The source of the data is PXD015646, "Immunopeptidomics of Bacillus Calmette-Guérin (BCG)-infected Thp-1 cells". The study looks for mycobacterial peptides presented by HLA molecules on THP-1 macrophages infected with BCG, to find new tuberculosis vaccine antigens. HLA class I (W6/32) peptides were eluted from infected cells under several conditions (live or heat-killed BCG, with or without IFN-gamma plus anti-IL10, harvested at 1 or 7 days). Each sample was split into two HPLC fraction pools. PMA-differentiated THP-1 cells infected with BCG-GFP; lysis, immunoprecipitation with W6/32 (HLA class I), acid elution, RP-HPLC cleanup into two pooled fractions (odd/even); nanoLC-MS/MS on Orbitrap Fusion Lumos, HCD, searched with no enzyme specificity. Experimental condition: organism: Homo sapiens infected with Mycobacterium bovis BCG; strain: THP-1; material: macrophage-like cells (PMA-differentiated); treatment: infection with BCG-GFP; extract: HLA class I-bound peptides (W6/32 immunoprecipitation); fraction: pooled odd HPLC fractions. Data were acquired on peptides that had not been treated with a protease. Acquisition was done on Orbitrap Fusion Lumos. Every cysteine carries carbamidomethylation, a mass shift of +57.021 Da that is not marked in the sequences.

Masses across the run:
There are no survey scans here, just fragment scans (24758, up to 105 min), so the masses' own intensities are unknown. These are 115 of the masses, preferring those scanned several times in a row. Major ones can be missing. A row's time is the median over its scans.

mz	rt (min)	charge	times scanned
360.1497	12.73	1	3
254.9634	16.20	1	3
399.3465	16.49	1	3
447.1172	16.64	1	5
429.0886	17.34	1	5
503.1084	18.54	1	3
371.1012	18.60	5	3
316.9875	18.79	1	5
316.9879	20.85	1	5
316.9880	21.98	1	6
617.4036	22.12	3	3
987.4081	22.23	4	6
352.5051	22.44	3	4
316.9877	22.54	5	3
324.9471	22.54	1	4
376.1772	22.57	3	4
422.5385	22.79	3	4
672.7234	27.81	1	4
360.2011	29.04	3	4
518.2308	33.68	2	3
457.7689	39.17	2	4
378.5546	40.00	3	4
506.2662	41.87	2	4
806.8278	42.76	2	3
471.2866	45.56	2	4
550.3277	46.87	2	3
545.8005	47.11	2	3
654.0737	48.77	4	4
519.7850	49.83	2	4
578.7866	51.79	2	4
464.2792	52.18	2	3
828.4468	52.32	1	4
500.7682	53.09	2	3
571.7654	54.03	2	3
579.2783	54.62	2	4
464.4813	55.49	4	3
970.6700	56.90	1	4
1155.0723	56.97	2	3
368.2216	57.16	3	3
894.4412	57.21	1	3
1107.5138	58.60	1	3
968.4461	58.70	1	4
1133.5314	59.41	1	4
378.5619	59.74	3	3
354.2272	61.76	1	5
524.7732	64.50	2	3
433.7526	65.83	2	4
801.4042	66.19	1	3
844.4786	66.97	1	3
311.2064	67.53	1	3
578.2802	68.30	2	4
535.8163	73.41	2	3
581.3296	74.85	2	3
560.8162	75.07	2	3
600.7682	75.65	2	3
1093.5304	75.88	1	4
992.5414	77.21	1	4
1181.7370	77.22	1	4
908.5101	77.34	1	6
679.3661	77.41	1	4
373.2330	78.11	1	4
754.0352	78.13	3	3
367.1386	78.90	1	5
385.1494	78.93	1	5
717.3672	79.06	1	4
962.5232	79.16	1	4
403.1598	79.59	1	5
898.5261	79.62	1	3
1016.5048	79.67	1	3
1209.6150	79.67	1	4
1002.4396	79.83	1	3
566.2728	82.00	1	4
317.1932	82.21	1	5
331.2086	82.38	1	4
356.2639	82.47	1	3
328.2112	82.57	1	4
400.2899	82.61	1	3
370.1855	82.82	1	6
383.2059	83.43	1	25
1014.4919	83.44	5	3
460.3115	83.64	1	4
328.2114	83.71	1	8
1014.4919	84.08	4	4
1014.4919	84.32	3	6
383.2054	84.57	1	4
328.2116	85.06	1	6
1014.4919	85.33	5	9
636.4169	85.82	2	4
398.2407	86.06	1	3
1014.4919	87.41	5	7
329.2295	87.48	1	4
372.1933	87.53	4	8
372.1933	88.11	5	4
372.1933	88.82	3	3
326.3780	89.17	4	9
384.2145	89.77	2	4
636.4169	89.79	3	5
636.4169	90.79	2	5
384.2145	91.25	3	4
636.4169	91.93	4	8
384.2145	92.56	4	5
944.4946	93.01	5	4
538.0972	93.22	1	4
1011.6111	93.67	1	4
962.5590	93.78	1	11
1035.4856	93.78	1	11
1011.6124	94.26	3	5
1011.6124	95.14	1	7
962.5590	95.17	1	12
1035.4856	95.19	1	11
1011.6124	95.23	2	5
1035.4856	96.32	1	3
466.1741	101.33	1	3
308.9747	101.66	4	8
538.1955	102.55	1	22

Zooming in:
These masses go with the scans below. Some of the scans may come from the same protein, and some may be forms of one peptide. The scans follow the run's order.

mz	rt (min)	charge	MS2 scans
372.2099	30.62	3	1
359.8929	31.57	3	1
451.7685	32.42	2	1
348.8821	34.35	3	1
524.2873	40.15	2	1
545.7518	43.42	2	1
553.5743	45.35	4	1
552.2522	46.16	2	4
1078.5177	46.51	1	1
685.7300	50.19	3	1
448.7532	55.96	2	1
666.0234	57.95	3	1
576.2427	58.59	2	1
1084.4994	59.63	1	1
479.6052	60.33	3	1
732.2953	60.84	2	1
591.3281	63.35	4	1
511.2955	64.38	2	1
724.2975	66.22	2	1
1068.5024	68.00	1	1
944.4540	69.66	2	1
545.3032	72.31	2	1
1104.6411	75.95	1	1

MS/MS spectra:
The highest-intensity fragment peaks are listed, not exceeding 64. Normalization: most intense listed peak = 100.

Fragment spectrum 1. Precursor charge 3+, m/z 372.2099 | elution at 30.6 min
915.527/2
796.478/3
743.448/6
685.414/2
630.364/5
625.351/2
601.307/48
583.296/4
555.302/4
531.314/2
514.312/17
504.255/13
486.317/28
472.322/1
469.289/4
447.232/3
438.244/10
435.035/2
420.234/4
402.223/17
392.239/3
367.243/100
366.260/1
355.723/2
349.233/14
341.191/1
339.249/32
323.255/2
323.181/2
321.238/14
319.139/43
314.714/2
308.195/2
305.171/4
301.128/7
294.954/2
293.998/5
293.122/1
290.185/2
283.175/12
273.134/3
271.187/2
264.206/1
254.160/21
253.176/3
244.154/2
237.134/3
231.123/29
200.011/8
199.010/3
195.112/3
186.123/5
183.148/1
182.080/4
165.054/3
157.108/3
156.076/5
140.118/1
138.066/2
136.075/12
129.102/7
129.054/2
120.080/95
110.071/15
Sequences that fit:
- RPIFPGKHY	high
Peak assignments:
* 367.243 = b(3)
* 120.080 = imm. F
* 601.307 = y(5)
* 319.139 = y(2)
* 339.249 = a(3)
* 486.317 = a(4)
* 254.160 = b(2)
* 514.312 = b(4)
* 110.071 = imm. H
* 349.233 = b(3)-18
* 504.255 = y(4)
* 136.075 = imm. Y
* 283.175 = int. PGK
* 301.128 = y(2)-18
* 186.123 = int. GK
* 420.234 = int. PGKH
* 182.080 = y(1)
* 447.232 = y(3)
* 237.134 = b(2)-17
* 796.478 = b(7)
* 323.181 = int. GKH
* 915.527 = b(8)-18

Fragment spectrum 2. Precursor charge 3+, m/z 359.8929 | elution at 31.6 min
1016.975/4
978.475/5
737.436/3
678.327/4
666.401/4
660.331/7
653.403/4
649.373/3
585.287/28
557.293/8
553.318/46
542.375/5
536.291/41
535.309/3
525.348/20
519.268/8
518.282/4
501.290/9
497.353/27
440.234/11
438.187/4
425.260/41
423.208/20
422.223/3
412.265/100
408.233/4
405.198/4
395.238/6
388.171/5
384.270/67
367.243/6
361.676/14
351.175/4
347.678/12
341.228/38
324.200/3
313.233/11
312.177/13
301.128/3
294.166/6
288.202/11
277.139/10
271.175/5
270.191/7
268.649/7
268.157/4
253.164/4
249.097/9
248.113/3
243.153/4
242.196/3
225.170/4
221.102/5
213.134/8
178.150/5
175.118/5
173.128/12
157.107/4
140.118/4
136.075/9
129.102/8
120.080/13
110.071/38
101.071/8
Sequences that fit:
- RLAALQHRL	high
Peak assignments:
* 412.265 = b(4)
* 384.270 = a(4)
* 553.318 = y(4)
* 425.260 = y(3)
* 536.291 = y(4)-17
* 110.071 = imm. H
* 341.228 = b(3)
* 497.353 = a(5)
* 525.348 = b(5)
* 313.233 = a(3)
* 288.202 = y(2)
* 213.134 = y(3)^2+
* 101.071 = imm. Q
* 270.191 = b(2)
* 268.649 = y(4)-17^2+
* 395.238 = b(4)-17
* 294.166 = int. HR
* 271.175 = y(2)-17
* 653.403 = b(6)
* 408.233 = y(3)-17
* 666.401 = y(5)
* 253.164 = b(2)-17
* 535.309 = y(4)-18
* 649.373 = y(5)-17
* 324.200 = b(3)-17
* 737.436 = y(6)
* 242.196 = a(2)
* 422.223 = int. QHR

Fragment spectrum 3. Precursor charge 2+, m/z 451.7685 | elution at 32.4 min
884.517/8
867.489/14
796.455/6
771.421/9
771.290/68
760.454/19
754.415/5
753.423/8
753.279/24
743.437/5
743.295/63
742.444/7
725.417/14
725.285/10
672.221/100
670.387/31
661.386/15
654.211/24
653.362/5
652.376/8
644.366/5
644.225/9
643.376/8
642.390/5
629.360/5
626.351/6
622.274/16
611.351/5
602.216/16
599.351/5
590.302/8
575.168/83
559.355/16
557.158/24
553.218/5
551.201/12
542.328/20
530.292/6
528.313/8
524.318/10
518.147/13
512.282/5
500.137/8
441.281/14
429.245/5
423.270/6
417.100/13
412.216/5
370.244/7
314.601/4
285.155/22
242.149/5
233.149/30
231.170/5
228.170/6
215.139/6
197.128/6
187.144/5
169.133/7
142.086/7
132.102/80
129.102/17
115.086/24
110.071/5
Sequences that fit:
- AAVKATQTL	high
Peak assignments:
* 132.102 = y(1)
* 670.387 = b(7)
* 233.149 = y(2)
* 115.086 = a(2)
* 542.328 = b(6)
* 760.454 = y(7)
* 661.386 = y(6)
* 441.281 = b(5)
* 524.318 = b(6)-18
* 643.376 = y(6)-18
* 753.423 = b(8)-18
* 652.376 = b(7)-18
* 742.444 = y(7)-18
* 370.244 = b(4)
* 215.139 = y(2)-18
* 423.270 = b(5)-18
* 642.390 = a(7)
* 429.245 = int. KATQ
* 242.149 = b(3)
* 653.362 = b(7)-17

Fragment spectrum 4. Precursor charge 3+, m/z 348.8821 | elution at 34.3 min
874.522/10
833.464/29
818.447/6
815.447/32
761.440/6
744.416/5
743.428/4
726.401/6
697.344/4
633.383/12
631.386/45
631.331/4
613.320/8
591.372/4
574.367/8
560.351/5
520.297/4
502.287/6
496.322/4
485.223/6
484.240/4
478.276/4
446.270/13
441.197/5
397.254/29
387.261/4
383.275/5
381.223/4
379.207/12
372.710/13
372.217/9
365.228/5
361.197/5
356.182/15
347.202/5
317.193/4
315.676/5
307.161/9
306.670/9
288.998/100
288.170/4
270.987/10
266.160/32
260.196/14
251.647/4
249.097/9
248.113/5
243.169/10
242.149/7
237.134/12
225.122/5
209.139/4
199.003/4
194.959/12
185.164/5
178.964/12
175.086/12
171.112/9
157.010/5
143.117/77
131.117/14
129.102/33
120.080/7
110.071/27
Sequences that fit:
- GLLQHVHKI	high
Peak assignments:
* 143.117 = a(2)
* 397.254 = y(3)
* 110.071 = imm. H
* 260.196 = y(2)
* 372.710 = y(6)-17^2+
* 379.207 = int. LQH
* 633.383 = y(5)
* 243.169 = y(2)-17
* 874.522 = y(7)
* 171.112 = b(2)
* 502.287 = int. HVHK
* 761.440 = y(6)
* 365.228 = int. VHK
* 744.416 = y(6)-17
* 381.223 = y(6)^2+
* 317.193 = y(5)^2+
* 478.276 = int. LQHV
* 496.322 = y(4)

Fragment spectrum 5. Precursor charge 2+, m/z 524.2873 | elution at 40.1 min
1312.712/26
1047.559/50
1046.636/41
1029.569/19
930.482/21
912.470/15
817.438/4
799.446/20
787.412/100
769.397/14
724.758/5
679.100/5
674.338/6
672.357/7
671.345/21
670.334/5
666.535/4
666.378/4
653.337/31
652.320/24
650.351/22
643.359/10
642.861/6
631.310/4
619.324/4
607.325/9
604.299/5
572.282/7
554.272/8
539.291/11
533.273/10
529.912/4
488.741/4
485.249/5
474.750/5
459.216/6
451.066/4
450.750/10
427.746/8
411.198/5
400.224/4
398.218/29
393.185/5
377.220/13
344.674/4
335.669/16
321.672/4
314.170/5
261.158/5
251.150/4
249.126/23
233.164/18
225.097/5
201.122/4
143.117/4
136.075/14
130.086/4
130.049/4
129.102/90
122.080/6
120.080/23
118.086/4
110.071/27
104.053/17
Sequences that fit:
- FLHSSVKMV	high
Peak assignments:
* 787.412 = y(7)
* 1047.559 = p
* 653.337 = b(6)-18
* 398.218 = b(3)
* 110.071 = imm. H
* 249.126 = y(2)
* 120.080 = imm. F
* 650.351 = y(6)
* 671.345 = b(6)
* 930.482 = b(8)
* 799.446 = b(7)
* 233.164 = a(2)
* 104.053 = imm. M
* 912.470 = b(8)-18
* 769.397 = y(7)-18
* 377.220 = y(3)
* 450.750 = y(8)^2+
* 554.272 = b(5)-18
* 572.282 = b(5)
* 225.097 = int. HS
* 261.158 = b(2)
* 411.198 = int. HSSV
* 485.249 = b(4)
* 251.150 = int. LH
* 400.224 = b(7)^2+
* 118.086 = y(1)

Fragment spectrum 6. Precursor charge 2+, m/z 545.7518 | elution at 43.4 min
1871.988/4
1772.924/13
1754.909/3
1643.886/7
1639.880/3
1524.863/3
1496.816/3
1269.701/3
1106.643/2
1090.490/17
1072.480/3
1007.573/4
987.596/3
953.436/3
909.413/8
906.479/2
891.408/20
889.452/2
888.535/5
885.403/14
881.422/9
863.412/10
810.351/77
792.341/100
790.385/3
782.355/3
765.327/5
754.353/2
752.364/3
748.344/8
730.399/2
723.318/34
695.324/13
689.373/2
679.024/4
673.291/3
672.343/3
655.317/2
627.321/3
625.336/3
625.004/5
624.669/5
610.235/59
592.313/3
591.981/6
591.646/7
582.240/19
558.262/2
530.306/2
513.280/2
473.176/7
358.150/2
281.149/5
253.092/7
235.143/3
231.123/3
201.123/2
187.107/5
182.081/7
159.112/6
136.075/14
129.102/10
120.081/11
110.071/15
Sequences that fit:
- HDYGHLSVY	high
Peak assignments:
* 792.341 = b(7)-18
* 810.351 = b(7)
* 610.235 = b(5)
* 723.318 = b(6)
* 891.408 = b(8)-18
* 582.240 = a(5)
* 1090.490 = p
* 110.071 = imm. H
* 136.075 = imm. Y
* 695.324 = a(6)
* 881.422 = a(8)
* 909.413 = b(8)
* 473.176 = b(4)
* 253.092 = b(2)
* 182.081 = y(1)
* 159.112 = int. SV-28
* 281.149 = y(2)
* 187.107 = int. SV
* 782.355 = a(7)
* 953.436 = y(8)
* 201.123 = int. LS
* 358.150 = int. YGH

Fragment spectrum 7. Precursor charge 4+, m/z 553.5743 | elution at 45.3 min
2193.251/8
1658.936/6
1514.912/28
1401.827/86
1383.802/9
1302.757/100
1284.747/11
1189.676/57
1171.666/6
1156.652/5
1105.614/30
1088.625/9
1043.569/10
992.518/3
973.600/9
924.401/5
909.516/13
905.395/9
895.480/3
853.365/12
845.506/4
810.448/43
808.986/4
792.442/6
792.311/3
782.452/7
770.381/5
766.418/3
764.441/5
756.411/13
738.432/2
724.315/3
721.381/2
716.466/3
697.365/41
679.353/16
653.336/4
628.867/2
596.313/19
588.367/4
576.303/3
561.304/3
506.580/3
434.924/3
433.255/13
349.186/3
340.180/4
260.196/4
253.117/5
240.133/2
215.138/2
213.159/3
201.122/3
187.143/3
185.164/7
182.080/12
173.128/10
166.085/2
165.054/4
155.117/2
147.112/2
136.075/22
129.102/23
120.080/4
Sequences that fit:
- RYLYTLVITDKEKAEKLK	high
Peak assignments:
* 1302.757 = y(11)
* 1401.827 = y(12)
* 1189.676 = y(10)
* 810.448 = b(6)
* 697.365 = b(5)
* 1514.912 = y(13)
* 129.102 = y(1)-18
* 136.075 = imm. Y
* 596.313 = b(4)
* 679.353 = b(5)-18
* 433.255 = b(3)
* 909.516 = b(7)
* 1284.747 = y(11)-18
* 1088.625 = y(9)
* 973.600 = y(8)
* 185.164 = int. LV-28
* 782.452 = a(6)
* 792.442 = b(6)-18
* 1171.666 = y(10)-18
* 845.506 = y(7)
* 588.367 = y(5)
* 260.196 = y(2)
* 340.180 = b(5)-18^2+
* 434.924 = y(11)^3+
* 349.186 = b(5)^2+
* 187.143 = int. TL-28
* 716.466 = y(6)
* 213.159 = int. LV
* 147.112 = y(1)
* 215.138 = int. TL

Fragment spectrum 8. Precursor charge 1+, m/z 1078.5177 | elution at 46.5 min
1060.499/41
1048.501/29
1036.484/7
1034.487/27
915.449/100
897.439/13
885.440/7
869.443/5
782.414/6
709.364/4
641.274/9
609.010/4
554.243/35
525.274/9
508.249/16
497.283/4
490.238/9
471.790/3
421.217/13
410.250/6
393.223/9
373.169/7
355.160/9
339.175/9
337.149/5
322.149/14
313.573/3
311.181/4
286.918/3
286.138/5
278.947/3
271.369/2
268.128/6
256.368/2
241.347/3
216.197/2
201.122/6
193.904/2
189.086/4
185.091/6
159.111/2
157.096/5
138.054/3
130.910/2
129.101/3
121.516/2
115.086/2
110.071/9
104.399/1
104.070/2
Sequences that fit:
- [-17.0265]-QARVSPSTSY	high
Peak assignments:
* 1060.499 = p-18
* 554.243 = y(5)
* 508.249 = b(5)-17
* 897.439 = b(9)
* 641.274 = y(6)
* 339.175 = b(3)
* 525.274 = b(5)
* 373.169 = int. SPST
* 268.128 = int. PST-18
* 869.443 = a(9)
* 286.138 = int. PST
* 497.283 = a(5)
* 709.364 = b(7)
* 311.181 = a(3)

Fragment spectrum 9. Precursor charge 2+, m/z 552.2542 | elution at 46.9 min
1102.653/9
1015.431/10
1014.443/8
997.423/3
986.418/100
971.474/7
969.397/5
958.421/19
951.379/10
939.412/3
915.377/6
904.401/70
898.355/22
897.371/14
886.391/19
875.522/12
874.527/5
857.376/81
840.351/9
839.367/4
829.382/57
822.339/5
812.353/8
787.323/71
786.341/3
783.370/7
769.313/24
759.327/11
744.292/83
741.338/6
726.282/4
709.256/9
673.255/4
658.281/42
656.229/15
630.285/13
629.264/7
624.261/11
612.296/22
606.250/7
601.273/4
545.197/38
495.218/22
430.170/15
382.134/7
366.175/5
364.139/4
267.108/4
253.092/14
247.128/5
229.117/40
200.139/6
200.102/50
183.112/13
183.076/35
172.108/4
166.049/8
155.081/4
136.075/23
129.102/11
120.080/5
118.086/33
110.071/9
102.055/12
Sequences that fit:
- AQYEHDLEV	high
Peak assignments:
* 986.418 = b(8)
* 744.292 = b(6)
* 857.376 = b(7)
* 904.401 = y(7)
* 829.382 = a(7)
* 200.102 = b(2)
* 229.117 = y(2)-18
* 545.197 = int. YEHD
* 183.076 = b(2)-17
* 118.086 = y(1)
* 136.075 = imm. Y
* 612.296 = y(5)
* 495.218 = int. EHDL
* 958.421 = a(8)
* 886.391 = y(7)-18
* 430.170 = int. YEH
* 253.092 = int. HD
* 102.055 = imm. E
* 1015.431 = y(8)-17
* 840.351 = b(7)-17
* 110.071 = imm. H
* 1014.443 = y(8)-18
* 382.134 = int. EHD
* 629.264 = b(5)
* 741.338 = y(6)
* 366.175 = int. HDL
* 969.397 = b(8)-17
* 247.128 = y(2)
* 601.273 = a(5)
* 364.139 = b(6)-17^2+
* 172.108 = a(2)
* 839.367 = b(7)-18
* 726.282 = b(6)-18
* 267.108 = int. EH

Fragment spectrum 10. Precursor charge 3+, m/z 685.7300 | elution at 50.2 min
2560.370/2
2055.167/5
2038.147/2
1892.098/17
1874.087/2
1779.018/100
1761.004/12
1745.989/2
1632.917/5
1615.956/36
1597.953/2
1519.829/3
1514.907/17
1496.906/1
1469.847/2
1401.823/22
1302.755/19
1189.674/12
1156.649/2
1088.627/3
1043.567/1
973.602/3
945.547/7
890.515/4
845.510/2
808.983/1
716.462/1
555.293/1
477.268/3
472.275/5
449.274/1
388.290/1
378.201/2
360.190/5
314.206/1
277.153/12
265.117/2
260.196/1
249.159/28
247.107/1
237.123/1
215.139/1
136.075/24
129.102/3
Relative to scan 7, the neutral mass is about 156.10 Da lighter. Recurring here: that scan's y(6), y(7), y(8), y(9), y(10), y(11), y(12) and y(13). Shifted by that mass: scan 7's b(3) to 277.153 (b(2) here).
Sequences that fit:
- YLYTLVITDKEKAEKLK	high
Peak assignments:
* 1779.018 = y(15)
* 1615.956 = y(14)
* 249.159 = a(2)
* 136.075 = imm. Y
* 1401.823 = y(12)
* 1302.755 = y(11)
* 1514.907 = y(13)
* 1892.098 = y(16)
* 1189.674 = y(10)
* 277.153 = b(2)
* 1761.004 = y(15)-18
* 360.190 = int. LYT-18
* 2055.167 = p
* 973.602 = y(8)
* 1088.627 = y(9)
* 129.102 = y(1)-18
* 477.268 = int. YTLV
* 378.201 = int. LYT
* 265.117 = int. YT
* 1874.087 = y(16)-18
* 845.510 = y(7)
* 1597.953 = y(14)-18
* 1496.906 = y(13)-18
* 237.123 = int. YT-28
* 260.196 = y(2)
* 388.290 = y(3)
* 314.206 = int. TLV
* 716.462 = y(6)
* 247.107 = int. YT-18
* 215.139 = int. TL

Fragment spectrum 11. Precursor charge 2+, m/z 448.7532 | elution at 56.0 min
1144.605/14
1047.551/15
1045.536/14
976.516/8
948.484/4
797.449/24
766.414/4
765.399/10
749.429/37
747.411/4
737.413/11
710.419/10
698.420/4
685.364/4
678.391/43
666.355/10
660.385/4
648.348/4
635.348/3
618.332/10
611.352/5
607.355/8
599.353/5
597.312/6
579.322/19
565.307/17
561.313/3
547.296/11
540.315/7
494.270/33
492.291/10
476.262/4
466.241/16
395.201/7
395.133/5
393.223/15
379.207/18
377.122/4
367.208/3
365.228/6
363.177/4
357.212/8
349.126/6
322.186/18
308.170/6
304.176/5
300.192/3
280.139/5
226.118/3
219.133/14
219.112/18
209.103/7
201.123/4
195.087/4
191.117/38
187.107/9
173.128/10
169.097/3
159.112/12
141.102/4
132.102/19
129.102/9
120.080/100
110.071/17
Sequences that fit:
- FAALHGPAL	high
Peak assignments:
* 120.080 = imm. F
* 678.391 = y(7)
* 191.117 = a(2)
* 749.429 = y(8)
* 494.270 = y(5)
* 132.102 = y(1)
* 219.112 = b(2)
* 379.207 = int. ALHG
* 322.186 = int. ALH
* 110.071 = imm. H
* 393.223 = int. AALH
* 765.399 = b(8)
* 607.355 = y(6)
* 357.212 = y(4)
* 597.312 = b(6)
* 308.170 = int. LHG
* 195.087 = int. HG
* 363.177 = int. HGPA
* 141.102 = int. PA-28
* 169.097 = int. PA
* 226.118 = int. GPA
* 300.192 = y(3)

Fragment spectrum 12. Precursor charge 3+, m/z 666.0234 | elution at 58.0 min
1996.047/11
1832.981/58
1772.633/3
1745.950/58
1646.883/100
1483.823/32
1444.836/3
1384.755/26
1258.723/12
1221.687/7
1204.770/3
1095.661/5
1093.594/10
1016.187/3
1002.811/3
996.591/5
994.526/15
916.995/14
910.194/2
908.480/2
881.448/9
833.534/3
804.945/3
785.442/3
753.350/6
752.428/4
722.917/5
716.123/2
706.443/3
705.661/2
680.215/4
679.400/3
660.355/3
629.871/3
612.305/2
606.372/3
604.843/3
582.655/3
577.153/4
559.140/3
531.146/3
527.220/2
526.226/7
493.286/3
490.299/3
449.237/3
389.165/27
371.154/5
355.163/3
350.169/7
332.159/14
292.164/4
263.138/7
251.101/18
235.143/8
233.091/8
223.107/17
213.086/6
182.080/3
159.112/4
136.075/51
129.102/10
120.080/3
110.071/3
Sequences that fit:
- YSVYVYKVLKQVHPDTG	high
Peak assignments:
* 1646.883 = y(14)
* 1832.981 = y(16)
* 1745.950 = y(15)
* 136.075 = imm. Y
* 1483.823 = y(13)
* 389.165 = y(4)
* 1384.755 = y(12)
* 251.101 = b(2)
* 223.107 = a(2)
* 994.526 = y(9)
* 332.159 = b(3)-18
* 916.995 = y(16)^2+
* 1996.047 = p
* 1093.594 = y(10)
* 881.448 = y(8)
* 233.091 = b(2)-18
* 235.143 = int. VY-28
* 350.169 = b(3)
* 263.138 = int. VY
* 1221.687 = y(11)
* 526.226 = y(5)
* 753.350 = y(7)
* 213.086 = int. PD
* 371.154 = y(4)-18
* 292.164 = int. YK
* 582.655 = y(15)^3+
* 490.299 = int. VYKV
* 493.286 = int. KQVH
* 449.237 = int. SVYV
* 110.071 = imm. H
* 908.480 = y(16)-17^2+
* 612.305 = b(5)

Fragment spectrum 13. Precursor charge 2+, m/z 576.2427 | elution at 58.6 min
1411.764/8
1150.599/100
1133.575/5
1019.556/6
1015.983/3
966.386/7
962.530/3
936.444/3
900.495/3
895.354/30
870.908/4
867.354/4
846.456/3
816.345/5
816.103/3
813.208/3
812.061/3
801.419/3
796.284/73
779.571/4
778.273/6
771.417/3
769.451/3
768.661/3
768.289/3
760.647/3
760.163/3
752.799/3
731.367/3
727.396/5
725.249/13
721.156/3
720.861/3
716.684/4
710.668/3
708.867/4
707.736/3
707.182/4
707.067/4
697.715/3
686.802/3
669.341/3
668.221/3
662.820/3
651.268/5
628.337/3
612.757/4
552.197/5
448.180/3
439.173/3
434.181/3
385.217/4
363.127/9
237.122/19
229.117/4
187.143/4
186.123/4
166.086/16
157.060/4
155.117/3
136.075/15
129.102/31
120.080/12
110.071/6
Sequences that fit: unknown

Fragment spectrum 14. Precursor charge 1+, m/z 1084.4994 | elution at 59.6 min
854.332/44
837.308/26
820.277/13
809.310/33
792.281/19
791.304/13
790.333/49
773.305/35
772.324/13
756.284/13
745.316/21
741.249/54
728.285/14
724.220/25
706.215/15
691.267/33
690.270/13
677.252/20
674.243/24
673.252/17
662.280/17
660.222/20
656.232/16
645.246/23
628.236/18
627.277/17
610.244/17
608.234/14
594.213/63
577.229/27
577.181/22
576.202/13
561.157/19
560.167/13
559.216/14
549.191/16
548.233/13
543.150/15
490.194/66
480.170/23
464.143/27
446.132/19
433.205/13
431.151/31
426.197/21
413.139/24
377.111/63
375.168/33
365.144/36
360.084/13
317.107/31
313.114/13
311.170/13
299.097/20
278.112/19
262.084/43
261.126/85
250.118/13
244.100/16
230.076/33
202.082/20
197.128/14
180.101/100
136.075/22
Sequences that fit:
- IM[+15.9949]NDSNYIV	high
Peak assignments:
* 261.126 = b(2)
* 490.194 = b(4)
* 377.111 = int. M[+15.9949]ND
* 790.333 = b(7)-64
* 854.332 = b(7)
* 365.144 = int. SNY
* 375.168 = b(3)
* 691.267 = b(6)
* 431.151 = int. NDSN
* 317.107 = int. NDS
* 464.143 = int. M[+15.9949]NDS
* 577.229 = b(5)
* 837.308 = b(7)-17
* 674.243 = b(6)-17
* 480.170 = int. DSNY
* 136.075 = imm. Y
* 426.197 = b(4)-64
* 299.097 = int. NDS-18
* 673.252 = b(6)-18
* 197.128 = b(2)-64
* 559.216 = b(5)-18
* 311.170 = b(3)-64

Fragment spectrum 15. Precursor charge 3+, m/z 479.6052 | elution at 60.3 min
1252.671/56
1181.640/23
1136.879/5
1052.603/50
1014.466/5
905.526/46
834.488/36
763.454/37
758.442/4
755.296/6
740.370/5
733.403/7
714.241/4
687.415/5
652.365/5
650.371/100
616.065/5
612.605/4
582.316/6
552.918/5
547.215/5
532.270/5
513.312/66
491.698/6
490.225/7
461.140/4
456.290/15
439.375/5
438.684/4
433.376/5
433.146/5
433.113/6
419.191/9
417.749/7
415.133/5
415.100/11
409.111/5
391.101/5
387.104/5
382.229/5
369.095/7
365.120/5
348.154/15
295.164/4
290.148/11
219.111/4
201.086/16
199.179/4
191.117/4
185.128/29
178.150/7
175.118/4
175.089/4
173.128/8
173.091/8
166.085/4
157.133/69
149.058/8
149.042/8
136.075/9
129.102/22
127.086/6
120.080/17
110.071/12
Sequences that fit:
- ALAEFAALHGPALR	high
Peak assignments:
* 650.371 = y(6)
* 157.133 = a(2)
* 513.312 = y(5)
* 1252.671 = y(12)
* 1052.603 = y(10)
* 905.526 = y(9)
* 763.454 = y(7)
* 834.488 = y(8)
* 185.128 = b(2)
* 1181.640 = y(11)
* 120.080 = imm. F
* 201.086 = int. AE
* 456.290 = y(4)
* 348.154 = int. AEF
* 110.071 = imm. H
* 290.148 = int. FAA
* 419.191 = int. AEFA
* 173.091 = int. AE-28
* 417.749 = y(8)^2+
* 582.316 = y(11)-18^2+
* 382.229 = y(7)^2+
* 532.270 = b(5)
* 175.118 = y(1)
* 219.111 = int. FA
* 191.117 = int. FA-28

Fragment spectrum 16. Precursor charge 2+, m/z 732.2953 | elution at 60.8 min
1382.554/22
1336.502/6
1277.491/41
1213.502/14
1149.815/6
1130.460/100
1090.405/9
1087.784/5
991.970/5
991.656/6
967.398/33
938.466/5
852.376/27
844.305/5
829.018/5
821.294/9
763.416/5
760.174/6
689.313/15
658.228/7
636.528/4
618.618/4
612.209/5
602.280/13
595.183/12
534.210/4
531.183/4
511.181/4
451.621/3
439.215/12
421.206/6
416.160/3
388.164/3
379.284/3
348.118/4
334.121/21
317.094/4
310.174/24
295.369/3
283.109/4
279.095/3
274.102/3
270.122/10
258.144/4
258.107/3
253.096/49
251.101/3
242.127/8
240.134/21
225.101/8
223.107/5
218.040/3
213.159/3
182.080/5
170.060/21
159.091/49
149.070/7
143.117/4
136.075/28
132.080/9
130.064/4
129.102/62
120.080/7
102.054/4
Sequences that fit:
- WM[+15.9949]YDYSYEKY	high
Peak assignments:
* 1130.460 = y(8)
* 159.091 = imm. W
* 1277.491 = y(9)
* 967.398 = y(7)
* 136.075 = imm. Y
* 852.376 = y(6)
* 310.174 = y(2)
* 334.121 = b(2)
* 240.134 = int. EK-18
* 689.313 = y(5)
* 1213.502 = y(9)-64
* 602.280 = y(4)
* 439.215 = y(3)
* 270.122 = b(2)-64
* 1090.405 = b(8)-64
* 421.206 = y(3)-18
* 182.080 = y(1)
* 612.209 = b(4)
* 223.107 = int. YS-28
* 844.305 = b(6)-18
* 102.054 = imm. E
* 258.144 = int. EK
* 251.101 = int. YS
* 279.095 = int. YD

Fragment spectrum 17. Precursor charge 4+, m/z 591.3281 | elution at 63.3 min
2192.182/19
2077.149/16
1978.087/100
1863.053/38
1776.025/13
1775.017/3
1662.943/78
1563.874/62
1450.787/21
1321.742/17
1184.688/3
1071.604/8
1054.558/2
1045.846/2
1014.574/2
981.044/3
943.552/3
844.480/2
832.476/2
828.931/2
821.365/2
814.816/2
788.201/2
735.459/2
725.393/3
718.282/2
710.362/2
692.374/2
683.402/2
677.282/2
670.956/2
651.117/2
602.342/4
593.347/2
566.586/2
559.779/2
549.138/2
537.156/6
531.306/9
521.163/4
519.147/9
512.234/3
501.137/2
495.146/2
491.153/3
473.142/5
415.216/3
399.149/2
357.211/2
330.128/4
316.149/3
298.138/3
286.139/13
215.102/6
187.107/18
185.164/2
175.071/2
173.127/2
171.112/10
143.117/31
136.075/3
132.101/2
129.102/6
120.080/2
Sequences that fit:
- GLDVDSLVIEHIQVNKAPKMR	high
Peak assignments:
* 1978.087 = y(17)
* 1662.943 = y(14)
* 1563.874 = y(13)
* 1863.053 = y(16)
* 143.117 = a(2)
* 1450.787 = y(12)
* 2192.182 = y(19)
* 187.107 = int. DV-28
* 1321.742 = y(11)
* 2077.149 = y(18)
* 286.139 = b(3)
* 1776.025 = y(15)
* 171.112 = b(2)
* 531.306 = y(4)
* 1071.604 = y(9)
* 215.102 = int. DV
* 602.342 = y(5)
* 330.128 = int. DVD
* 415.216 = int. VDSL
* 316.149 = int. DSL
* 298.138 = int. DSL-18
* 943.552 = y(8)
* 1184.688 = y(10)
* 844.480 = y(7)
* 357.211 = y(6)-17^2+

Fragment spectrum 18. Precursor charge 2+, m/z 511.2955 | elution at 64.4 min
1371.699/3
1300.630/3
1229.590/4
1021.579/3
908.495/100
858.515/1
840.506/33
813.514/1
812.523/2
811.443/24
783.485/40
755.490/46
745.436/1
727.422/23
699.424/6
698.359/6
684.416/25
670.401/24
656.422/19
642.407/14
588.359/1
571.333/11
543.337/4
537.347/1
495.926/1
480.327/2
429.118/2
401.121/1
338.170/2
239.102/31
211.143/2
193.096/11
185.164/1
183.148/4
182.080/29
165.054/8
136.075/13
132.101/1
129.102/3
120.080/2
Sequences that fit:
- LPIRGFVGY	high
Peak assignments:
* 908.495 = y(8)
* 755.490 = a(7)
* 783.485 = b(7)
* 840.506 = b(8)
* 239.102 = y(2)
* 182.080 = y(1)
* 684.416 = b(6)
* 811.443 = y(7)
* 670.401 = int. PIRGFV
* 656.422 = a(6)
* 136.075 = imm. Y
* 571.333 = int. PIRGF
* 698.359 = y(6)
* 183.148 = a(2)
* 1021.579 = p
* 480.327 = b(4)
* 338.170 = y(3)
* 211.143 = b(2)
* 120.080 = imm. F
* 537.347 = b(5)

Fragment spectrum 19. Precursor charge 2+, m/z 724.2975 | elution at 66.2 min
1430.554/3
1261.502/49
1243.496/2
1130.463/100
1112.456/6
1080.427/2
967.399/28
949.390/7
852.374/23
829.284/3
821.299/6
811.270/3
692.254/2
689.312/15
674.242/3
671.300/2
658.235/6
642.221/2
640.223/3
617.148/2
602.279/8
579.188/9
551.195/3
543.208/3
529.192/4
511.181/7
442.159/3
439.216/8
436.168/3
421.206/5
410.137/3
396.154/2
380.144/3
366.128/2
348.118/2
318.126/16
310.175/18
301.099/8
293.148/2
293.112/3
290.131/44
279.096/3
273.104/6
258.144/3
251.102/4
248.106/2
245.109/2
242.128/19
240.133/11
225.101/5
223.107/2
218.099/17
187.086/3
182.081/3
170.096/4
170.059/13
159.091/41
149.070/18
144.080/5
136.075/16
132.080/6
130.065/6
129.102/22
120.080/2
Compared with scan 16, this peptide measures about 16.00 Da lighter. Recurring here: scan 16's y(1), y(2), y(3), y(4), y(5), y(6), y(7) and y(8). Shifted by that mass: that scan's b(2) to 318.126, y(9) to 1261.502.
Sequences that fit:
- WMYDYSYEKY	high
Peak assignments:
* 1130.463 = y(8)
* 1261.502 = y(9)
* 290.131 = a(2)
* 159.091 = imm. W
* 967.399 = y(7)
* 852.374 = y(6)
* 310.175 = y(2)
* 318.126 = b(2)
* 136.075 = imm. Y
* 689.312 = y(5)
* 240.133 = int. EK-18
* 439.216 = y(3)
* 602.279 = y(4)
* 949.390 = y(7)-18
* 1112.456 = y(8)-18
* 421.206 = y(3)-18
* 251.102 = int. YS
* 529.192 = int. YDYS
* 380.144 = int. SYE
* 279.096 = int. YD
* 258.144 = int. EK
* 543.208 = int. YSYE
* 182.081 = y(1)
* 293.112 = int. YE
* 410.137 = int. MYD
* 442.159 = int. YDY
* 348.118 = int. DYS-18
* 1243.496 = y(9)-18
* 671.300 = y(5)-18
* 366.128 = int. DYS
* 293.148 = y(2)-17
* 223.107 = int. YS-28

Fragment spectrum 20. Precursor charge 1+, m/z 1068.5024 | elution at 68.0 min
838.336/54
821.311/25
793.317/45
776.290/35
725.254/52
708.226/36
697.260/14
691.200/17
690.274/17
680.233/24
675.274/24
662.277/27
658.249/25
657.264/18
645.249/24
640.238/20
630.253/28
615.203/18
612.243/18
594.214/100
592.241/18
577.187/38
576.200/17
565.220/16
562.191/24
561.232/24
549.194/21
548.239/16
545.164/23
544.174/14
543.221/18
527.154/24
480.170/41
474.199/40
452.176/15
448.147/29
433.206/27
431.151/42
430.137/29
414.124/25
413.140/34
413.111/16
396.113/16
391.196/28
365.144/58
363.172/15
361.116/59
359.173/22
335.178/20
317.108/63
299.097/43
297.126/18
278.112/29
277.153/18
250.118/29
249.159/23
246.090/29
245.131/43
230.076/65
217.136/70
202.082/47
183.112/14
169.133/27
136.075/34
Against scan 14, this peptide measures about 16.00 Da lighter. Moved by the same mass: scan 14's b(2) to 245.131, b(3) to 359.173, b(4) to 474.199, b(5) to 561.232, b(6) to 675.274.
Sequences that fit:
- IMNDSNYIV	high
Peak assignments:
* 217.136 = a(2)
* 317.108 = int. NDS
* 361.116 = int. MND
* 365.144 = int. SNY
* 838.336 = b(7)
* 245.131 = b(2)
* 299.097 = int. NDS-18
* 431.151 = int. NDSN
* 480.170 = int. DSNY
* 474.199 = b(4)
* 136.075 = imm. Y
* 448.147 = int. MNDS
* 391.196 = int. NYI
* 658.249 = b(6)-17
* 821.311 = b(7)-17
* 561.232 = b(5)
* 675.274 = b(6)
* 359.173 = b(3)
* 543.221 = b(5)-18
* 657.264 = b(6)-18

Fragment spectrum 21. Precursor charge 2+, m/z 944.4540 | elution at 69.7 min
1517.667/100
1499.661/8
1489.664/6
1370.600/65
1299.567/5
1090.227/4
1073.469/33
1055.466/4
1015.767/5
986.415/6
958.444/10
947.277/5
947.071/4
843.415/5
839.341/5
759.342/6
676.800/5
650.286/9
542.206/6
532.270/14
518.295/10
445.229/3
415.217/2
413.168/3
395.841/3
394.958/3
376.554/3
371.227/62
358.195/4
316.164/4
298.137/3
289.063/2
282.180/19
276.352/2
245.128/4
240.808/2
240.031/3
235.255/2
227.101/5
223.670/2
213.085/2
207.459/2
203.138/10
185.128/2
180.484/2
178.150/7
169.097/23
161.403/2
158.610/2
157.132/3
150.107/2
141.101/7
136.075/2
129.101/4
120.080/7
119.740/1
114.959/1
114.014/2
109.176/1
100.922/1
Sequences that fit: no peptide assigned

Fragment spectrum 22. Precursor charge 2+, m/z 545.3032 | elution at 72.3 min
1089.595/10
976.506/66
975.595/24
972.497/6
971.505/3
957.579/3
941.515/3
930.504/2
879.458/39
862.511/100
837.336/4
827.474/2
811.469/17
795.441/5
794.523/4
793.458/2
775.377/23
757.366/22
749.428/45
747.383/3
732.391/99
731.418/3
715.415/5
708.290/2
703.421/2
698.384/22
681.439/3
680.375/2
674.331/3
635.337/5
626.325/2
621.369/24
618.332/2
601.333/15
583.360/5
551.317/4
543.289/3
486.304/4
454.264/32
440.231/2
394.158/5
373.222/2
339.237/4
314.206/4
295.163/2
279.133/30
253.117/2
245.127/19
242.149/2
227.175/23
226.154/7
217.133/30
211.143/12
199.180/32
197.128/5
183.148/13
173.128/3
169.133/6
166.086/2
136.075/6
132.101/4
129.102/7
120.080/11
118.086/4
Sequences that fit:
- LPFPKIDPY	high
Peak assignments:
* 732.391 = y(6)
* 976.506 = y(8)
* 879.458 = y(7)
* 454.264 = int. PKID
* 279.133 = y(2)
* 698.384 = int. PFPKID
* 811.469 = b(7)
* 183.148 = a(2)
* 211.143 = b(2)
* 120.080 = imm. F
* 1089.595 = p
* 136.075 = imm. Y
* 394.158 = y(3)
* 635.337 = y(5)
* 583.360 = b(5)
* 339.237 = int. PKI
* 486.304 = int. FPKI
* 551.317 = int. PKIDP
* 373.222 = int. FPK
* 793.458 = b(7)-18
* 440.231 = y(7)^2+
Probable co-eluting peptide: ILLQGRLYL/2 at m/z 544.84, with y(1) 132.101, b(2) 227.175, y(2) 295.163, y(5) 621.369, b(6) 681.439, y(6) 749.428, b(7) 794.523, y(7) 862.511, b(8) 957.579, y(8) 975.595

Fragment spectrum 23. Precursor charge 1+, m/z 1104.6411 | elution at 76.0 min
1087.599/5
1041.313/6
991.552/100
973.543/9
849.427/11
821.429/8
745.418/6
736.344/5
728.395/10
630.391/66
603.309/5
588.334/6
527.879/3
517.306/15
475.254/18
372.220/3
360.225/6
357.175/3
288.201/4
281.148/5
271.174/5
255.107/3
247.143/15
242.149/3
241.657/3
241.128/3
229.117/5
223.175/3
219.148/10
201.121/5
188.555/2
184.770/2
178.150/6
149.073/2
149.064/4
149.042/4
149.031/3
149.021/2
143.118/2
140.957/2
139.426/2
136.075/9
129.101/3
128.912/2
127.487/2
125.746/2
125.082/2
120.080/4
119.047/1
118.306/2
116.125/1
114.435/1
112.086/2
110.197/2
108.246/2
Sequences that fit:
- FVIDLQTRL	high
Peak assignments:
* 630.391 = y(5)
* 475.254 = b(4)
* 247.143 = b(2)
* 517.306 = y(4)
* 219.148 = a(2)
* 728.395 = y(6)-17
* 973.543 = b(8)
* 588.334 = b(5)
* 745.418 = y(6)
* 360.225 = b(3)
* 1087.599 = p-17
* 201.121 = int. ID-28
* 229.117 = int. ID
* 288.201 = y(2)
* 120.080 = imm. F
* 242.149 = int. LQ
* 357.175 = int. DLQ
* 112.086 = imm. R-17

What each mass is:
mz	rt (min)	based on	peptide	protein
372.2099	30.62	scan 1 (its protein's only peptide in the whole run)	RPIFPGKHY	MAPK1 (or a close relative) (rests on one peptide)
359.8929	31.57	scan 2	RLAALQHRL	SH3TC1
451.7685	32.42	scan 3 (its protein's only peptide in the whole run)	AAVKATQTL	MIDEAS (rests on one peptide)
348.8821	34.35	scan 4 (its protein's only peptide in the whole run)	GLLQHVHKI	PARD6B (rests on one peptide)
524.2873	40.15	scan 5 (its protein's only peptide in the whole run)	FLHSSVKMV	SCYL2 (rests on one peptide)
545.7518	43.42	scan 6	HDYGHLSVY	FADS2
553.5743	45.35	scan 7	RYLYTLVITDKEKAEKLK	RPL38
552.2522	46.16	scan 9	AQYEHDLEV	RAN
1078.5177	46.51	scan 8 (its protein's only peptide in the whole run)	[-17.0265]-QARVSPSTSY	MCMBP (rests on one peptide)
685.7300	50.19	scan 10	YLYTLVITDKEKAEKLK	RPL38
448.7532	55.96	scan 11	FAALHGPAL	TTLL12
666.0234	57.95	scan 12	YSVYVYKVLKQVHPDTG	H2BC5 (or a close relative)
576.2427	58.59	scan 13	not assigned	-
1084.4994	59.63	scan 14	IM[+15.9949]NDSNYIV	CSF1R
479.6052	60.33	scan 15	ALAEFAALHGPALR	TTLL12
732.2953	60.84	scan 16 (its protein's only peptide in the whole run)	WM[+15.9949]YDYSYEKY	CHKA (rests on one peptide)
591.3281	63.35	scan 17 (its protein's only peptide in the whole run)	GLDVDSLVIEHIQVNKAPKMR	RPL17 (rests on one peptide)
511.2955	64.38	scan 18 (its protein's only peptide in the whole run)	LPIRGFVGY	TM9SF1 (rests on one peptide)
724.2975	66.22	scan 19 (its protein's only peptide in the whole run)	WMYDYSYEKY	CHKA (rests on one peptide)
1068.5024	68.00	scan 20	IMNDSNYIV	CSF1R
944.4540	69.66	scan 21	not assigned	-
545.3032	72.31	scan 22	LPFPKIDPY	PLA2G4A
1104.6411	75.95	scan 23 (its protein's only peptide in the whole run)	FVIDLQTRL	RBM39 (rests on one peptide)

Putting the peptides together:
- Scans 7 and 10: 2 peptides of Large ribosomal subunit protein eL38 (RPL38, P63173, Homo sapiens). These scans cover residues 40-57 of its 70 residues.
- Scans 11 and 15: 2 peptides of Tubulin--tyrosine ligase-like protein 12 (TTLL12, Q14166, Homo sapiens). These scans cover residues 27-40 of its 644 residues.